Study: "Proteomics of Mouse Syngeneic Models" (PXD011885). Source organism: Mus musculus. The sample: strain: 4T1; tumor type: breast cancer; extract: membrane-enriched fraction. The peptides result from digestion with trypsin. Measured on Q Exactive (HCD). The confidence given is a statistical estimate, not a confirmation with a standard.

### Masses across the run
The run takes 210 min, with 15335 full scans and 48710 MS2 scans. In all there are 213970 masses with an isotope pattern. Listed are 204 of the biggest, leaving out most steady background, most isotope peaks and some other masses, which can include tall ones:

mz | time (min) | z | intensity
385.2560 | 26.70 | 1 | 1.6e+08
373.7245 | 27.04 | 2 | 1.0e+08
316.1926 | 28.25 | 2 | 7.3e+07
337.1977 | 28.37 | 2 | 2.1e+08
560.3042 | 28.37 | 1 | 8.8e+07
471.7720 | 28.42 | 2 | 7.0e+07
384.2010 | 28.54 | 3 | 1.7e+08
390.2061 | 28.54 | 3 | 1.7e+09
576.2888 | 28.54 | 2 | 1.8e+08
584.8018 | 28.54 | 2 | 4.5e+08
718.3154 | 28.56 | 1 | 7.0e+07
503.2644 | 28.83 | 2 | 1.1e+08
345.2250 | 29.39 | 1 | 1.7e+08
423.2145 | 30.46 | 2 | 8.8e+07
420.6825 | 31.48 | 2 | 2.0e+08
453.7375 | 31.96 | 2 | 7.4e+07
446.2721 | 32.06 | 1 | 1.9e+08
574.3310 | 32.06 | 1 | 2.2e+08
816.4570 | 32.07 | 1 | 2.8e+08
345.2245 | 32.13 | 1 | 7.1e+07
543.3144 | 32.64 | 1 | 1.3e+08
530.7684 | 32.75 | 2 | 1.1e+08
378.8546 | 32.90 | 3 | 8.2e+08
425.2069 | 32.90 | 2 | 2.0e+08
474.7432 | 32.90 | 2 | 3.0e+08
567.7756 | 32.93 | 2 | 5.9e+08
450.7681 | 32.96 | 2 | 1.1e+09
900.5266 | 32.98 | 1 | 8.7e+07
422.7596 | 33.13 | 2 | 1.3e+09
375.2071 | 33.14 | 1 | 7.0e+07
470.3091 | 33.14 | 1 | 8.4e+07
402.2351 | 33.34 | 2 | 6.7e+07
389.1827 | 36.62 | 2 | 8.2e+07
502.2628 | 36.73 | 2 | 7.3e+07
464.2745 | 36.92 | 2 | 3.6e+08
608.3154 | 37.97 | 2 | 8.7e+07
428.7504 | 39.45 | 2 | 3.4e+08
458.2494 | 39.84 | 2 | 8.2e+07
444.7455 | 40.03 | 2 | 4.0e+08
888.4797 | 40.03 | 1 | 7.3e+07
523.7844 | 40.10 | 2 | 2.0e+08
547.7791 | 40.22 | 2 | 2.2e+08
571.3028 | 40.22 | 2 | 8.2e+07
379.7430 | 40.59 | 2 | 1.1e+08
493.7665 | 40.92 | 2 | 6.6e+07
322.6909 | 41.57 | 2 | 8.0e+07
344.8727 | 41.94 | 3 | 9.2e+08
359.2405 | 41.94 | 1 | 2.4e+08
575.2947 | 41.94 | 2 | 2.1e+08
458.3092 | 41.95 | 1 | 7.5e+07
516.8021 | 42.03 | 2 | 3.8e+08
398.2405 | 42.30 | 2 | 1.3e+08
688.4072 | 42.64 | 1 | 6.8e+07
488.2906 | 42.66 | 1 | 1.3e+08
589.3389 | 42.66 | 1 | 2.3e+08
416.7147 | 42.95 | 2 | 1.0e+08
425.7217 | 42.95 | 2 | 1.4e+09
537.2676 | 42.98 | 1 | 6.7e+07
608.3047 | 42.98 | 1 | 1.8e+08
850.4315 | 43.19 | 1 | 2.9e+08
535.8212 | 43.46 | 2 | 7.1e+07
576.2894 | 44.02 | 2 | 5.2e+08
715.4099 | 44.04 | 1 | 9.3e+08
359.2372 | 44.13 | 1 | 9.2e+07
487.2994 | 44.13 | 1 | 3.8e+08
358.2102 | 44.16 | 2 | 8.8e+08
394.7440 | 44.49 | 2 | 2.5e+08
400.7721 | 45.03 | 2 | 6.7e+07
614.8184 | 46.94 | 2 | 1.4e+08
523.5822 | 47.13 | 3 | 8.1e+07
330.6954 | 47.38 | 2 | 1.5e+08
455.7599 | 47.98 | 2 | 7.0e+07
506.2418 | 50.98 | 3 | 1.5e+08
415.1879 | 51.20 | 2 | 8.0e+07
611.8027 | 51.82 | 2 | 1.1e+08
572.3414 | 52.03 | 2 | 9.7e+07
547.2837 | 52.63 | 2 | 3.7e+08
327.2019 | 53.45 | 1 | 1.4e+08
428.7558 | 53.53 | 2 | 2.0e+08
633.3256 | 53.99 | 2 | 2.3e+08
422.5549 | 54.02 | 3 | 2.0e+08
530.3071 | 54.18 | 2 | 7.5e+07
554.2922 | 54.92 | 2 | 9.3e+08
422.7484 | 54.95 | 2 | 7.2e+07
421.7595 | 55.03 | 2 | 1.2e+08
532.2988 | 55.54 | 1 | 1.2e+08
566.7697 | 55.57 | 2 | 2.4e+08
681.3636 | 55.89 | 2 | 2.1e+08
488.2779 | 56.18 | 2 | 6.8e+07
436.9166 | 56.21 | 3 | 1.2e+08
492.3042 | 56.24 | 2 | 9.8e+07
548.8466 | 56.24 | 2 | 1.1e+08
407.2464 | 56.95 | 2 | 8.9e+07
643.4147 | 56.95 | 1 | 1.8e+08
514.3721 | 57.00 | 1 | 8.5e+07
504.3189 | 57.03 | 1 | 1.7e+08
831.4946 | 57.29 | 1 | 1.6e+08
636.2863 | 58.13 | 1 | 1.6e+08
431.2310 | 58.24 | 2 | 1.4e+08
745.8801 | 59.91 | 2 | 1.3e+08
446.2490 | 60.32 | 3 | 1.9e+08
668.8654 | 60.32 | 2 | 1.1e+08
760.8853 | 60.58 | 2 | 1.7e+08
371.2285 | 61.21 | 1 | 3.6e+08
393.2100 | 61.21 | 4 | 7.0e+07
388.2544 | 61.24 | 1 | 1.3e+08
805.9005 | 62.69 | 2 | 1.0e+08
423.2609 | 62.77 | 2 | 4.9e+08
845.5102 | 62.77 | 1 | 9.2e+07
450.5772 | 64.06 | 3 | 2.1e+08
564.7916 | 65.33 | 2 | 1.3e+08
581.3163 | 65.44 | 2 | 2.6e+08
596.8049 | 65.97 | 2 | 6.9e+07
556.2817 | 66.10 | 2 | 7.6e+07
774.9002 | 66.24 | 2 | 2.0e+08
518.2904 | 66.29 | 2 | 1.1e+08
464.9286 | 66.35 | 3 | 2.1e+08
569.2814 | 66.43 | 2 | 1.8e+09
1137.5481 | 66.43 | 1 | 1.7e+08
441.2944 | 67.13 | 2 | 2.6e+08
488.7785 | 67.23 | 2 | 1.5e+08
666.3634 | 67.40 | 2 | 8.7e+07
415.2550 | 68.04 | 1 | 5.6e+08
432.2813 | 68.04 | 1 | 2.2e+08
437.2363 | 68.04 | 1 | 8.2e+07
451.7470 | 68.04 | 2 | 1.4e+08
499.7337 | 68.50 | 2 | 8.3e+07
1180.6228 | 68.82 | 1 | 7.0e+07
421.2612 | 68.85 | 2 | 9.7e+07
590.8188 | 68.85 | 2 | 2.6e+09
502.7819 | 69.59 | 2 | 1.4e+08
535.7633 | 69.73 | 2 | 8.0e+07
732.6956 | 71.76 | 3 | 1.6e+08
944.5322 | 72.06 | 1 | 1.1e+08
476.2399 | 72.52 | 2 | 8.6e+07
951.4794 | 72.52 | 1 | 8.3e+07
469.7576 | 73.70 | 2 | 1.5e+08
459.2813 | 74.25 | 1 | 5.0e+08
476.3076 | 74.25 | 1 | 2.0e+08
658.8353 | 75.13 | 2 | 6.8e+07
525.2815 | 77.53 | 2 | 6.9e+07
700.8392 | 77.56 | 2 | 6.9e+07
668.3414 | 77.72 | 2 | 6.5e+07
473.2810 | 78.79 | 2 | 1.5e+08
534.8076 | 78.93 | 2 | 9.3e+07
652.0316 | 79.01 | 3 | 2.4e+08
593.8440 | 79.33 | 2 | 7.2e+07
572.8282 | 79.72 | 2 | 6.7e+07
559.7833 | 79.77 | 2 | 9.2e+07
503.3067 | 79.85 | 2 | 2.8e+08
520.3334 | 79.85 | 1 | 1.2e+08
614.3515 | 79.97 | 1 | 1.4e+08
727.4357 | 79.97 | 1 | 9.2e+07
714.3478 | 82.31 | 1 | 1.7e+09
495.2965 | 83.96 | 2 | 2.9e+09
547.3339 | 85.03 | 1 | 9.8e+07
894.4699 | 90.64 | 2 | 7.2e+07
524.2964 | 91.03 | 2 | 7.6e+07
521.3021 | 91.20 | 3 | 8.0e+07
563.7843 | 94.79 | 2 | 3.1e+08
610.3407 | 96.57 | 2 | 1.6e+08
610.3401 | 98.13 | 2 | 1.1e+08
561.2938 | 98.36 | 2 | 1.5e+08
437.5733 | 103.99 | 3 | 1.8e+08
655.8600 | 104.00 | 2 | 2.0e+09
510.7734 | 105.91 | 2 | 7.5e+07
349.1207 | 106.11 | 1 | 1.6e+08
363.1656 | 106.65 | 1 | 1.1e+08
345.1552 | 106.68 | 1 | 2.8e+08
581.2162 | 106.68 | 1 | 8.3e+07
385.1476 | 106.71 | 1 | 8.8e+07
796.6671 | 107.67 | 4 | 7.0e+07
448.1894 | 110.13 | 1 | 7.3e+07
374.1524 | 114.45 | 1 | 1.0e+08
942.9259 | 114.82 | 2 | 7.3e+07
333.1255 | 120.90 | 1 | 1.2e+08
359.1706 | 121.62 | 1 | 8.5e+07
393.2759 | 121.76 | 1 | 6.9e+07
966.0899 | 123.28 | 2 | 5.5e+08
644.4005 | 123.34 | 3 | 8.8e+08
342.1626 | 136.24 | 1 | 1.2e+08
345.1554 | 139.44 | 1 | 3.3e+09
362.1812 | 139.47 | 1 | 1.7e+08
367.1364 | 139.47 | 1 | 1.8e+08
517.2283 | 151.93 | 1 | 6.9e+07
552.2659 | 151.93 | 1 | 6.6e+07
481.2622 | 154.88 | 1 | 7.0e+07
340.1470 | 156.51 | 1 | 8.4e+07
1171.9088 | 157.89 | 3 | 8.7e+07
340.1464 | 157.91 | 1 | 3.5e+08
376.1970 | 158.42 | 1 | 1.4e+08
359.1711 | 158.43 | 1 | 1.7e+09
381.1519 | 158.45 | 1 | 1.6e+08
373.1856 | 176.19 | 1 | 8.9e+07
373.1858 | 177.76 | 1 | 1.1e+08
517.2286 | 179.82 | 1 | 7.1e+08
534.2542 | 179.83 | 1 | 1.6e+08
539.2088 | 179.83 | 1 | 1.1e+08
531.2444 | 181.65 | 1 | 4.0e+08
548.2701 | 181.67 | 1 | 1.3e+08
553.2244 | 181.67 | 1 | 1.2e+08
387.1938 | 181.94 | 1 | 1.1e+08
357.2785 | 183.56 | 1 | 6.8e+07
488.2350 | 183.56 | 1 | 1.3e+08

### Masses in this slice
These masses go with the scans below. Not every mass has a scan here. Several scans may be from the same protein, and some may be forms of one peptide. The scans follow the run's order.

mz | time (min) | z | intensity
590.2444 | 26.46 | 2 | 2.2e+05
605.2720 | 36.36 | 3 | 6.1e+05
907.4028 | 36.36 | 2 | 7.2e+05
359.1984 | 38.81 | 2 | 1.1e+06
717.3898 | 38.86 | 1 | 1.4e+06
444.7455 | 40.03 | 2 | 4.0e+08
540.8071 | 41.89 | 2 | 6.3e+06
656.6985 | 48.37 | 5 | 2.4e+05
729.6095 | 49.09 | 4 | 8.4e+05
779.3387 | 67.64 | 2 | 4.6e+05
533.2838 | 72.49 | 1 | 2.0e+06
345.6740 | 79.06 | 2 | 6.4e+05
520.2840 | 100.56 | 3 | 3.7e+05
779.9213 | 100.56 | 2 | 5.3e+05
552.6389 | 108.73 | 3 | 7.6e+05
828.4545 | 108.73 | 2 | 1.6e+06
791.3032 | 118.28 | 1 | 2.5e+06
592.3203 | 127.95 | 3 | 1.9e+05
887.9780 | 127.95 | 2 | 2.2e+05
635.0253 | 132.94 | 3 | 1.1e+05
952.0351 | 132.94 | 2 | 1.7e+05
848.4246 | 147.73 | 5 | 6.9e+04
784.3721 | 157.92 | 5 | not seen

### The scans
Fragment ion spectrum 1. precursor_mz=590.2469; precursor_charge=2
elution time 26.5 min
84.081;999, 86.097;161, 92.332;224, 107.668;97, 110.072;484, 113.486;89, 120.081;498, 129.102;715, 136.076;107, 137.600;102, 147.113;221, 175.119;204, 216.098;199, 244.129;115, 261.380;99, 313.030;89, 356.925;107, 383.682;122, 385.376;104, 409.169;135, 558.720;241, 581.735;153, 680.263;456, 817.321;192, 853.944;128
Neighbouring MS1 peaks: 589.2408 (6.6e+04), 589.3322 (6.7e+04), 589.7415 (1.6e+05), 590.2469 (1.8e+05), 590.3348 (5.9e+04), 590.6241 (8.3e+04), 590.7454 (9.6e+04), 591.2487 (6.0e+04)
Fragment assignments: immonium H at 110.072; immonium F at 120.081; y1 at 175.119; b2 at 216.098; y6++ at 409.169; p-NH3++ at 581.735; y5 at 680.263; y6 at 817.321
What it could be:
#1 NTFHC(cam)ETDR [0.99]

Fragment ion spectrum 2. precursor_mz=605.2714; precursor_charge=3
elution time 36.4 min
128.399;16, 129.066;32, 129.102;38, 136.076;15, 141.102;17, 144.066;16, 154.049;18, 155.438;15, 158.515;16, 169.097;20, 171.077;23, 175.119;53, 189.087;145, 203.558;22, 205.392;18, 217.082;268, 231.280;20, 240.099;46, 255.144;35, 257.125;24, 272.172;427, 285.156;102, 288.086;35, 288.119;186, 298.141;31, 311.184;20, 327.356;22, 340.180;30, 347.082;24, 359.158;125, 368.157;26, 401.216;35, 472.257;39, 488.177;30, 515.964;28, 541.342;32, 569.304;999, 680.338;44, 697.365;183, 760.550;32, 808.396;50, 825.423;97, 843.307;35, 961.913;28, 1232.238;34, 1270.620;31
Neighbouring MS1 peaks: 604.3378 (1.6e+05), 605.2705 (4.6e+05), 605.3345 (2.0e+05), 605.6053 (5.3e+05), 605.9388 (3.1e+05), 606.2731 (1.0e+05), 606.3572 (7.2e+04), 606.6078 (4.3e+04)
Fragment assignments: int AG at 129.066; int PA-CO at 141.102; int PA at 169.097; y1 at 175.119; a2 at 189.087; b2 at 217.082; y2-NH3 at 255.144; int QQ at 257.125; y2 at 272.172; y5++ at 285.156; b3 at 288.119; int PAE at 298.141; y6-H2O++ at 340.180; b4 at 359.158; y3 at 401.216; y4 at 472.257; y5 at 569.304; y6-NH3 at 680.338; y6 at 697.365; y7-NH3 at 808.396; y7 at 825.423; b10-H2O at 843.307
What it could be:
#1 SEAAAGDDGSQQQPAEPR [0.99]

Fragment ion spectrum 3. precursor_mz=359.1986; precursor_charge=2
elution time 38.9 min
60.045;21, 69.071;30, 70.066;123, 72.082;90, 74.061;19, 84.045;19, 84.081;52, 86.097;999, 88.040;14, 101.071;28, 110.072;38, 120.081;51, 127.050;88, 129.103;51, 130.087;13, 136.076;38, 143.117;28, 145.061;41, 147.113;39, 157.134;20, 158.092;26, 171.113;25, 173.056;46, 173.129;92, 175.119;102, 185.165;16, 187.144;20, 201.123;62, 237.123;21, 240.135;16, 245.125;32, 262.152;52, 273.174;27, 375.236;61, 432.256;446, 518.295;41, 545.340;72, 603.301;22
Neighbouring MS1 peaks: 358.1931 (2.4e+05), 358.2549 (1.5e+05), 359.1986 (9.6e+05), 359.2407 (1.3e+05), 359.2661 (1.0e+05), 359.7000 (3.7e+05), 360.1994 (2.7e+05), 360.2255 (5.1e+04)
Fragment assignments: immonium S at 60.045; immonium L/I at 86.097; immonium D at 88.040; int IG-CO at 143.117; a2 at 145.061; y1-NH3 at 158.092; int IG at 171.113; b2 at 173.056; int LS-CO at 173.129; y1 at 175.119; int LS at 201.123; y2-NH3 at 245.125; y2 at 262.152; y5++ at 273.174; y3 at 375.236; y4 at 432.256; y5 at 545.340
What it could be:
#1 GDIGLSR [0.98]

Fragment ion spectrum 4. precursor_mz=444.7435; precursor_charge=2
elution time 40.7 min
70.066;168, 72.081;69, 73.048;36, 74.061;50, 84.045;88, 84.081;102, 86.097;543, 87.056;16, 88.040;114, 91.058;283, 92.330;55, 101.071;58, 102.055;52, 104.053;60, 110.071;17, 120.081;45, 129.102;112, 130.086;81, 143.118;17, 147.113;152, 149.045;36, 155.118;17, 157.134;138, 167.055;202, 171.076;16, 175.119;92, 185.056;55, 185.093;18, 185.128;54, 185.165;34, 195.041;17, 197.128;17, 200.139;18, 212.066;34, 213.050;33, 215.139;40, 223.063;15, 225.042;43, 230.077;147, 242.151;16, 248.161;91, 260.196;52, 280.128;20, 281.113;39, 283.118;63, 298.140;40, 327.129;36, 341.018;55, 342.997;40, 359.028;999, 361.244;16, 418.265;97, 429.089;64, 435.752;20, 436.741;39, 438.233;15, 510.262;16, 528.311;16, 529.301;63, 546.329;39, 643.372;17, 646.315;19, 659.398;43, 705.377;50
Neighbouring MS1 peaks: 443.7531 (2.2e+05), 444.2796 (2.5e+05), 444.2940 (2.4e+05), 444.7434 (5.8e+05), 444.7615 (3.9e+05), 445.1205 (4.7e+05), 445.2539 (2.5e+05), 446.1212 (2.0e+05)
Fragment assignments: immonium T at 74.061; immonium Q-NH3 at 84.045; immonium K-NH3 at 84.081; immonium L/I at 86.097; immonium N at 87.056; a1 at 88.040; immonium Q at 101.071; y1-H2O at 129.102; y1-NH3 at 130.086; y1 at 147.113; b2-H2O at 212.066; b2-NH3 at 213.050; b2 at 230.077; y2 at 248.161; y3 at 361.244; y4 at 418.265; y5-H2O at 528.311; y5-NH3 at 529.301; y5 at 546.329
What it could be:
#1 DNIQGITK [0.90]

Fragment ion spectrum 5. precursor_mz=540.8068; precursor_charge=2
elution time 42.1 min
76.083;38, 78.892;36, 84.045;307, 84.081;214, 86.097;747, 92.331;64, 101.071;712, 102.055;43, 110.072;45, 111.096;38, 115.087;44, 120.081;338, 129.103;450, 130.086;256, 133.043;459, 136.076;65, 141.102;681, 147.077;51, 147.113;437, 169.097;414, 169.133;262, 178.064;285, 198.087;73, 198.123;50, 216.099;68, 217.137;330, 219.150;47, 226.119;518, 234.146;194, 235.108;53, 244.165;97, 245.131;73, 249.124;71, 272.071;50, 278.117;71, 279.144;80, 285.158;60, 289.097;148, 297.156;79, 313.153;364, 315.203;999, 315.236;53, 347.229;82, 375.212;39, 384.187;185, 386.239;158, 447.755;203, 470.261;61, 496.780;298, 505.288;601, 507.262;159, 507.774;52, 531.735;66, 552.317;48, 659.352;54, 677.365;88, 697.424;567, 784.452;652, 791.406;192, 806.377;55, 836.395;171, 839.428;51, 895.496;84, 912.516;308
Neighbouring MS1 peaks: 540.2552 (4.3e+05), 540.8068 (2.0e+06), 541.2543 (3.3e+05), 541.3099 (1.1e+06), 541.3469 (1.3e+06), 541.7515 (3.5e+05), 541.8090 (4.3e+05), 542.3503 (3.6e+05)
Fragment assignments: immonium Q-NH3 at 84.045; immonium K-NH3 at 84.081; immonium L/I at 86.097; immonium Q at 101.071; y1-H2O at 129.103; y1-NH3 at 130.086; a2 at 141.102; y1 at 147.113; b2 at 169.097; int QS-H2O at 198.087; int PQ-CO at 198.123; int QS at 216.099; int PQ at 226.119; b3-H2O at 279.144; b3 at 297.156; int PQS at 313.153; y3 at 315.203; b4 at 384.187; y4 at 386.239; y9-H2O++ at 447.755; y10-NH3++ at 496.780; y10++ at 505.288; b7-H2O at 677.365; y7 at 697.424; y8 at 784.452; y9-NH3 at 895.496; y9 at 912.516
What it could be:
#1 APQSPTLAPAK [0.99]

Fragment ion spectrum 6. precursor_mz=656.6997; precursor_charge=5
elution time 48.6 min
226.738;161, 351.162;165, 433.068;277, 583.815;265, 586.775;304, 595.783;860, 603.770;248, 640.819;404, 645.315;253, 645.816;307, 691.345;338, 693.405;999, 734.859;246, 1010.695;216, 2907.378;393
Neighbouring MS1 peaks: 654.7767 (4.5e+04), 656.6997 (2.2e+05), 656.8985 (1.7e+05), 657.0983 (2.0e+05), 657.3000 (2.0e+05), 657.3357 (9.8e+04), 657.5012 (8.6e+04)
Fragment assignments: b13-H2O++ at 586.775; b13++ at 595.783; y11++ at 640.819; b14++ at 645.315; b14++ isotope at 645.816; y12++ at 691.345; y6 at 693.405; y13++ at 734.859
What it could be:
#1 TAAPHTTAHSGSAVC(cam)SDC(cam)STDTAYHPQPVPR [0.60]

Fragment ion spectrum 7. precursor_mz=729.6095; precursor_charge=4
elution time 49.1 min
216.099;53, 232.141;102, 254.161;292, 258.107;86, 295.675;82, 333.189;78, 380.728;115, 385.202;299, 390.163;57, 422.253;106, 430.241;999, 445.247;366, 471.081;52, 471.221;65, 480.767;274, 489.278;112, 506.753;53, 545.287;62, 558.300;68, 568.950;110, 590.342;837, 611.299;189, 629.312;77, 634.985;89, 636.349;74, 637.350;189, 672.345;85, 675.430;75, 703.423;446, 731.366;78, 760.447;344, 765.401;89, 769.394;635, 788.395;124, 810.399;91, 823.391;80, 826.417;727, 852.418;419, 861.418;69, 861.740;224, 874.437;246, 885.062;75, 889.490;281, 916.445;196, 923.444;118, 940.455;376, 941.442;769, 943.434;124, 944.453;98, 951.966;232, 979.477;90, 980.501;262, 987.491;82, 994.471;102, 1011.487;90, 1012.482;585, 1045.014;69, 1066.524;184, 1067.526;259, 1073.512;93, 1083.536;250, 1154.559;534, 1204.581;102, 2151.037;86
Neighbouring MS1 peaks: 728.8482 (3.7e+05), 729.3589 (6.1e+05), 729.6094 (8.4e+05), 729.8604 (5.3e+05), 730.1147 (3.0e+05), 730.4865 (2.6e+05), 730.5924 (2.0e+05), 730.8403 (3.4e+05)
Fragment assignments: y9++ at 506.753; b17++ at 852.418; b18++ at 916.445; b19-NH3++ at 943.434; b19++ at 951.966; y10-NH3 at 1066.524; y10-NH3 isotope at 1067.526; y10 at 1083.536; b24-H2O++ at 1204.581
What it could be:
#1 AGQSVIGLQMGTNKC(cam)ASQAGMTAYGTRR picked at isotope +1 [0.40]

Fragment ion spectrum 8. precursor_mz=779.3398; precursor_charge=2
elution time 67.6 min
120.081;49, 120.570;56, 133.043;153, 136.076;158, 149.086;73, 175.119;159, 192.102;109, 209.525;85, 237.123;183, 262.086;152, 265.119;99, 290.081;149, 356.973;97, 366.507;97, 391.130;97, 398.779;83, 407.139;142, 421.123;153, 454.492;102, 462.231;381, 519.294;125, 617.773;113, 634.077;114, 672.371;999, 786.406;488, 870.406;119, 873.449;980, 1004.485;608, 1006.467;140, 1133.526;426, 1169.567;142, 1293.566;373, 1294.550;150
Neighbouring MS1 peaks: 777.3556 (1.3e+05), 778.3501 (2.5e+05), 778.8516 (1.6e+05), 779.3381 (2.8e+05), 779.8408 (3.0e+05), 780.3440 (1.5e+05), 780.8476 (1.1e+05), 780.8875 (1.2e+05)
Fragment assignments: immonium C(cam) at 133.043; immonium Y at 136.076; y1 at 175.119; a2 at 237.123; int TC(cam) at 262.086; b2 at 265.119; int C(cam)E at 290.081; int TC(cam)E at 391.130; b3-H2O at 407.139; int C(cam)EM at 421.123; y4 at 462.231; y6 at 672.371; y7 at 786.406; y8 at 873.449; y9 at 1004.485; y10 at 1133.526; y11 at 1293.566
What it could be:
#1 YTC(cam)EMSNPLGTER [0.99]

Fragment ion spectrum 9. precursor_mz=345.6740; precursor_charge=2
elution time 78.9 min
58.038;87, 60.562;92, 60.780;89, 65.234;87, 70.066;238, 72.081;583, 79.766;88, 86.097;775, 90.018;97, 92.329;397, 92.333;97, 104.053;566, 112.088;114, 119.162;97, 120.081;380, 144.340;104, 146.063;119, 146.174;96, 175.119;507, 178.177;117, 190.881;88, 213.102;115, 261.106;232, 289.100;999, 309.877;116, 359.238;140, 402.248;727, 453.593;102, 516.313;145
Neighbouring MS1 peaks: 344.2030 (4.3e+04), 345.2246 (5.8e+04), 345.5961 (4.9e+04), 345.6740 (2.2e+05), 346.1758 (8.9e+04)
Fragment assignments: nothing assigned
What it could be: unidentified

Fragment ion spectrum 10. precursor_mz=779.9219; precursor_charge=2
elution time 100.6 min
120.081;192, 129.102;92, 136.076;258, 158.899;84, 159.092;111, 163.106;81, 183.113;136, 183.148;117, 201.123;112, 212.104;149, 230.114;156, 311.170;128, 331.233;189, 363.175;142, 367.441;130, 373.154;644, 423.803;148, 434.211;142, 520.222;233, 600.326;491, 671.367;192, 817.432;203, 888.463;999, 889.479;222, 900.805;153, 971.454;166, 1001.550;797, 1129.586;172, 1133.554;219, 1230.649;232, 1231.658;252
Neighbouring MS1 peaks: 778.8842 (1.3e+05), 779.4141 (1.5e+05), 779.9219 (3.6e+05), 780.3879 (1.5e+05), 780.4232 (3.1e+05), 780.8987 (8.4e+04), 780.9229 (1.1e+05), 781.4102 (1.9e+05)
Fragment assignments: y1-H2O at 129.102; b2-H2O at 183.113; b2 at 201.123; int TQ-H2O at 212.104; int TQ at 230.114; b3-H2O at 311.170; y3 at 331.233; b6 at 671.367; y7 at 817.432; y8 at 888.463; y9 at 1001.550; y11 at 1230.649; y11 isotope at 1231.658
What it could be:
#1 VTQTQLAEDIEALK [0.90]

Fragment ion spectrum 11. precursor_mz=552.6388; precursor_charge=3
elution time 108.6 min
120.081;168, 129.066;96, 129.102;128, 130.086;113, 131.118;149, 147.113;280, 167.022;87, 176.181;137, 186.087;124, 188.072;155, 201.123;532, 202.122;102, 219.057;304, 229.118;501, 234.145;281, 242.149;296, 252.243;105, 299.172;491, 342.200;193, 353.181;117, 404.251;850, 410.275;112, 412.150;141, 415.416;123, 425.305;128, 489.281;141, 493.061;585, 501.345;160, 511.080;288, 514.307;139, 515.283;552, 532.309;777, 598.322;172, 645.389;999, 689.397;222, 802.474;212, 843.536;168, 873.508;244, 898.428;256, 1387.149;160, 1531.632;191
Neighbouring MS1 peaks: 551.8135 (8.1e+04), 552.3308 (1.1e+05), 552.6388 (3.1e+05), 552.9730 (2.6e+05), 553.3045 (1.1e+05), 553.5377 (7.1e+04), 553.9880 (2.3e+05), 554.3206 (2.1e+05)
Fragment assignments: y1-H2O at 129.102; y1-NH3 at 130.086; y1 at 147.113; a2 at 201.123; b2 at 229.118; y2 at 234.145; int LQ at 242.149; b3 at 342.200; y4 at 404.251; y5-NH3 at 515.283; y5 at 532.309; b5 at 598.322; y6 at 645.389; y8 at 873.508; b8 at 898.428
What it could be:
#1 LDLQQGQDLLQGLSK [0.99]
Probable co-eluting peptide: NALC(cam)APEVISLINSR, 3+, precursor 552.96. Ions: b2 at 186.087; b3 at 299.172; y4 at 489.281; y6 at 689.397; y7 at 802.474

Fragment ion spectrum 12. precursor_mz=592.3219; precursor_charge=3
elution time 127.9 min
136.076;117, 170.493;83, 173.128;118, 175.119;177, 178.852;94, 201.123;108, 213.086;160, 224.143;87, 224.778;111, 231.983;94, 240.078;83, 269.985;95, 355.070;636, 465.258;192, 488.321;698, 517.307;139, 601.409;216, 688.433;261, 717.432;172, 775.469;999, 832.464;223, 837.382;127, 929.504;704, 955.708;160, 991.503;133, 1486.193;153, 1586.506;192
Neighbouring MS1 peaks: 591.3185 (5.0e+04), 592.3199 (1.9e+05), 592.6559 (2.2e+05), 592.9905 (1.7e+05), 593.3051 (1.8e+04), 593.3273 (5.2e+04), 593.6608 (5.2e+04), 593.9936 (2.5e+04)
Fragment assignments: y1 at 175.119; a2 at 201.123; y4 at 488.321; y5 at 601.409; y6 at 688.433; y7 at 775.469
What it could be:
#1 LDEESLAELSSLSILR [0.90]

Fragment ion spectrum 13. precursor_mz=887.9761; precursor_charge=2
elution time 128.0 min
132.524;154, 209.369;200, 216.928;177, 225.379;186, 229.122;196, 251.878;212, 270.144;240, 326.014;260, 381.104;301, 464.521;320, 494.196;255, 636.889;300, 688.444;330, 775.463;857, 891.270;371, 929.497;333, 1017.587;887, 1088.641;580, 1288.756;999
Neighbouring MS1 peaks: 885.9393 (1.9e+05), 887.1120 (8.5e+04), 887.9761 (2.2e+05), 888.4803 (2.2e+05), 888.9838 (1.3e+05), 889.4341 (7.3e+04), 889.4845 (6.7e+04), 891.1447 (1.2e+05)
Fragment assignments: b2 at 229.122; y6 at 688.444; y7 at 775.463; y9 at 1017.587; y10 at 1088.641; y12 at 1288.756
What it could be:
#1 LDEESLAELSSLSILR [0.90]

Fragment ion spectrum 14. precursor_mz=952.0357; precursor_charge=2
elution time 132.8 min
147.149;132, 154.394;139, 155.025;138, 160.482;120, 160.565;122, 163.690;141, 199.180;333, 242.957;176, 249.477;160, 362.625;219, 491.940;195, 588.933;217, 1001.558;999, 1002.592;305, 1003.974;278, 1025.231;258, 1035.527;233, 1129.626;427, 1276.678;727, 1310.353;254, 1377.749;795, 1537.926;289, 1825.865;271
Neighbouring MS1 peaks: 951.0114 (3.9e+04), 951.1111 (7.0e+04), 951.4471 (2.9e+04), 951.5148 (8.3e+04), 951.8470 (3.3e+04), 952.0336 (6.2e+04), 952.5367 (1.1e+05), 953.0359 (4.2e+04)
Fragment assignments: a2 at 199.180; y9 at 1001.558; y10 at 1129.626; y11 at 1276.678; y12 at 1377.749
What it could be:
#1 LIEGLTFQGLDSLEVLR [0.90]

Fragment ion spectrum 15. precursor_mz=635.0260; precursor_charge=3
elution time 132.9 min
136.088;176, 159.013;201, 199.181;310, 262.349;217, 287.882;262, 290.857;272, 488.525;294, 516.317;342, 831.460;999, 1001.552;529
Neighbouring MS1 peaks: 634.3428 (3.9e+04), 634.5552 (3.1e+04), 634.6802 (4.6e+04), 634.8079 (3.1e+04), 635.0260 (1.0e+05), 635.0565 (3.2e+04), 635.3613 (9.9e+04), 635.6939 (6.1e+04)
Fragment assignments: a2 at 199.181; y4 at 516.317; y7 at 831.460; y9 at 1001.552
What it could be:
#1 LIEGLTFQGLDSLEVLR [0.60]

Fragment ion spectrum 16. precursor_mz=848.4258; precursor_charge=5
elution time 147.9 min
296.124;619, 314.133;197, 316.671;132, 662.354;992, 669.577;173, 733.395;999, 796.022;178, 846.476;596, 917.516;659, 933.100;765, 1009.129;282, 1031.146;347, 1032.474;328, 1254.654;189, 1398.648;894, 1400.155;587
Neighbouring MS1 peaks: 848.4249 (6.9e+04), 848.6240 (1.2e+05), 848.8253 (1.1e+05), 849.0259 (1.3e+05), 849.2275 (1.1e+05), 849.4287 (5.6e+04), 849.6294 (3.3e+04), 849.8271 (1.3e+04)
Fragment assignments: int PES-H2O at 296.124; int PES at 314.133; y6 at 662.354; y7 at 733.395; y8 at 846.476; y9 at 917.516; b24++ at 1398.648
What it could be:
#1 LVSAQFPIDHFTHIFIDEAGHC(cam)MEPESLVAIAGLMDVK [0.60]

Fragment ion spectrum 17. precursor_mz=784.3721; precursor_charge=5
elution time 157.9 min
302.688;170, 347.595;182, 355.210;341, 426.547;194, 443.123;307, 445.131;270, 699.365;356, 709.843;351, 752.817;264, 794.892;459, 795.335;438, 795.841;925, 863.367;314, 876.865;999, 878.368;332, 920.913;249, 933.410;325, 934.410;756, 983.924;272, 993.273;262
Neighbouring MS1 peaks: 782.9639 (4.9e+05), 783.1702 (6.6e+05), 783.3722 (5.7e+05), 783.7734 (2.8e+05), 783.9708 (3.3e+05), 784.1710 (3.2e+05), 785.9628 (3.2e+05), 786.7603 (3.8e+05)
Fragment assignments: nothing assigned
What it could be: unknown

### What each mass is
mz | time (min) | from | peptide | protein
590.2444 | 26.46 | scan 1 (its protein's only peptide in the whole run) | NTFHC(cam)ETDR | Slfn9 (rests on one peptide)
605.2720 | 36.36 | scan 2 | SEAAAGDDGSQQQPAEPR | Myef2
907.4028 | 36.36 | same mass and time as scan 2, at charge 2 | SEAAAGDDGSQQQPAEPR | Myef2
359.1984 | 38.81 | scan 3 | GDIGLSR | Myef2 (or a close relative)
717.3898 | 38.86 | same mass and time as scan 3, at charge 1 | GDIGLSR | Myef2 (or a close relative)
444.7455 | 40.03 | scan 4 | DNIQGITK | H4c1
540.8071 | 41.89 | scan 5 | APQSPTLAPAK | Cxadr
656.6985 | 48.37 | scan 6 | TAAPHTTAHSGSAVC(cam)SDC(cam)STDTAYHPQPVPR (uncertain) | Lrig1, if the peptide is right
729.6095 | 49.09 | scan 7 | AGQSVIGLQMGTNKC(cam)ASQAGMTAYGTRR picked at isotope +1 (only a guess) | Cnn3, if the peptide is right
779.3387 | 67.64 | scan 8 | YTC(cam)EMSNPLGTER | Lrig1
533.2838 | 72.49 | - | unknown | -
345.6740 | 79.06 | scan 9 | unknown | -
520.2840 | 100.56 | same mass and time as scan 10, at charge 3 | VTQTQLAEDIEALK | Tmcc3
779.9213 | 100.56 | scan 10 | VTQTQLAEDIEALK | Tmcc3
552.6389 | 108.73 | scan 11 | LDLQQGQDLLQGLSK | Mov10
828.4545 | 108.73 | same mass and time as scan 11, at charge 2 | LDLQQGQDLLQGLSK | Mov10
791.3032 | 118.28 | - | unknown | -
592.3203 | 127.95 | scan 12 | LDEESLAELSSLSILR | Lrig1
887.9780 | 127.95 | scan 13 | LDEESLAELSSLSILR | Lrig1
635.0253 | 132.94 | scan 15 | LIEGLTFQGLDSLEVLR (uncertain) | Lrig1, if the peptide is right
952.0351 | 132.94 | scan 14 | LIEGLTFQGLDSLEVLR | Lrig1
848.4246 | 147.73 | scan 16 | LVSAQFPIDHFTHIFIDEAGHC(cam)MEPESLVAIAGLMDVK (uncertain) | Mov10, if the peptide is right
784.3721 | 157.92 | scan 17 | unknown | -

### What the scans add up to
- Scans 2 and 3: 2 peptides of Myelin expression factor 2 (Myef2, Q8C854). These scans cover residues 7-24 and 411-417 of its 591 residues. 1 of the peptides could also come from a close relative.
- Scans 8, 12, 13 and 14: 3 peptides of Leucine-rich repeats and immunoglobulin-like domains protein 1 (Lrig1, P70193). These scans cover residues 227-243, 324-339 and 763-775 of its 1091 residues. Scans 6 and 15 may belong here too.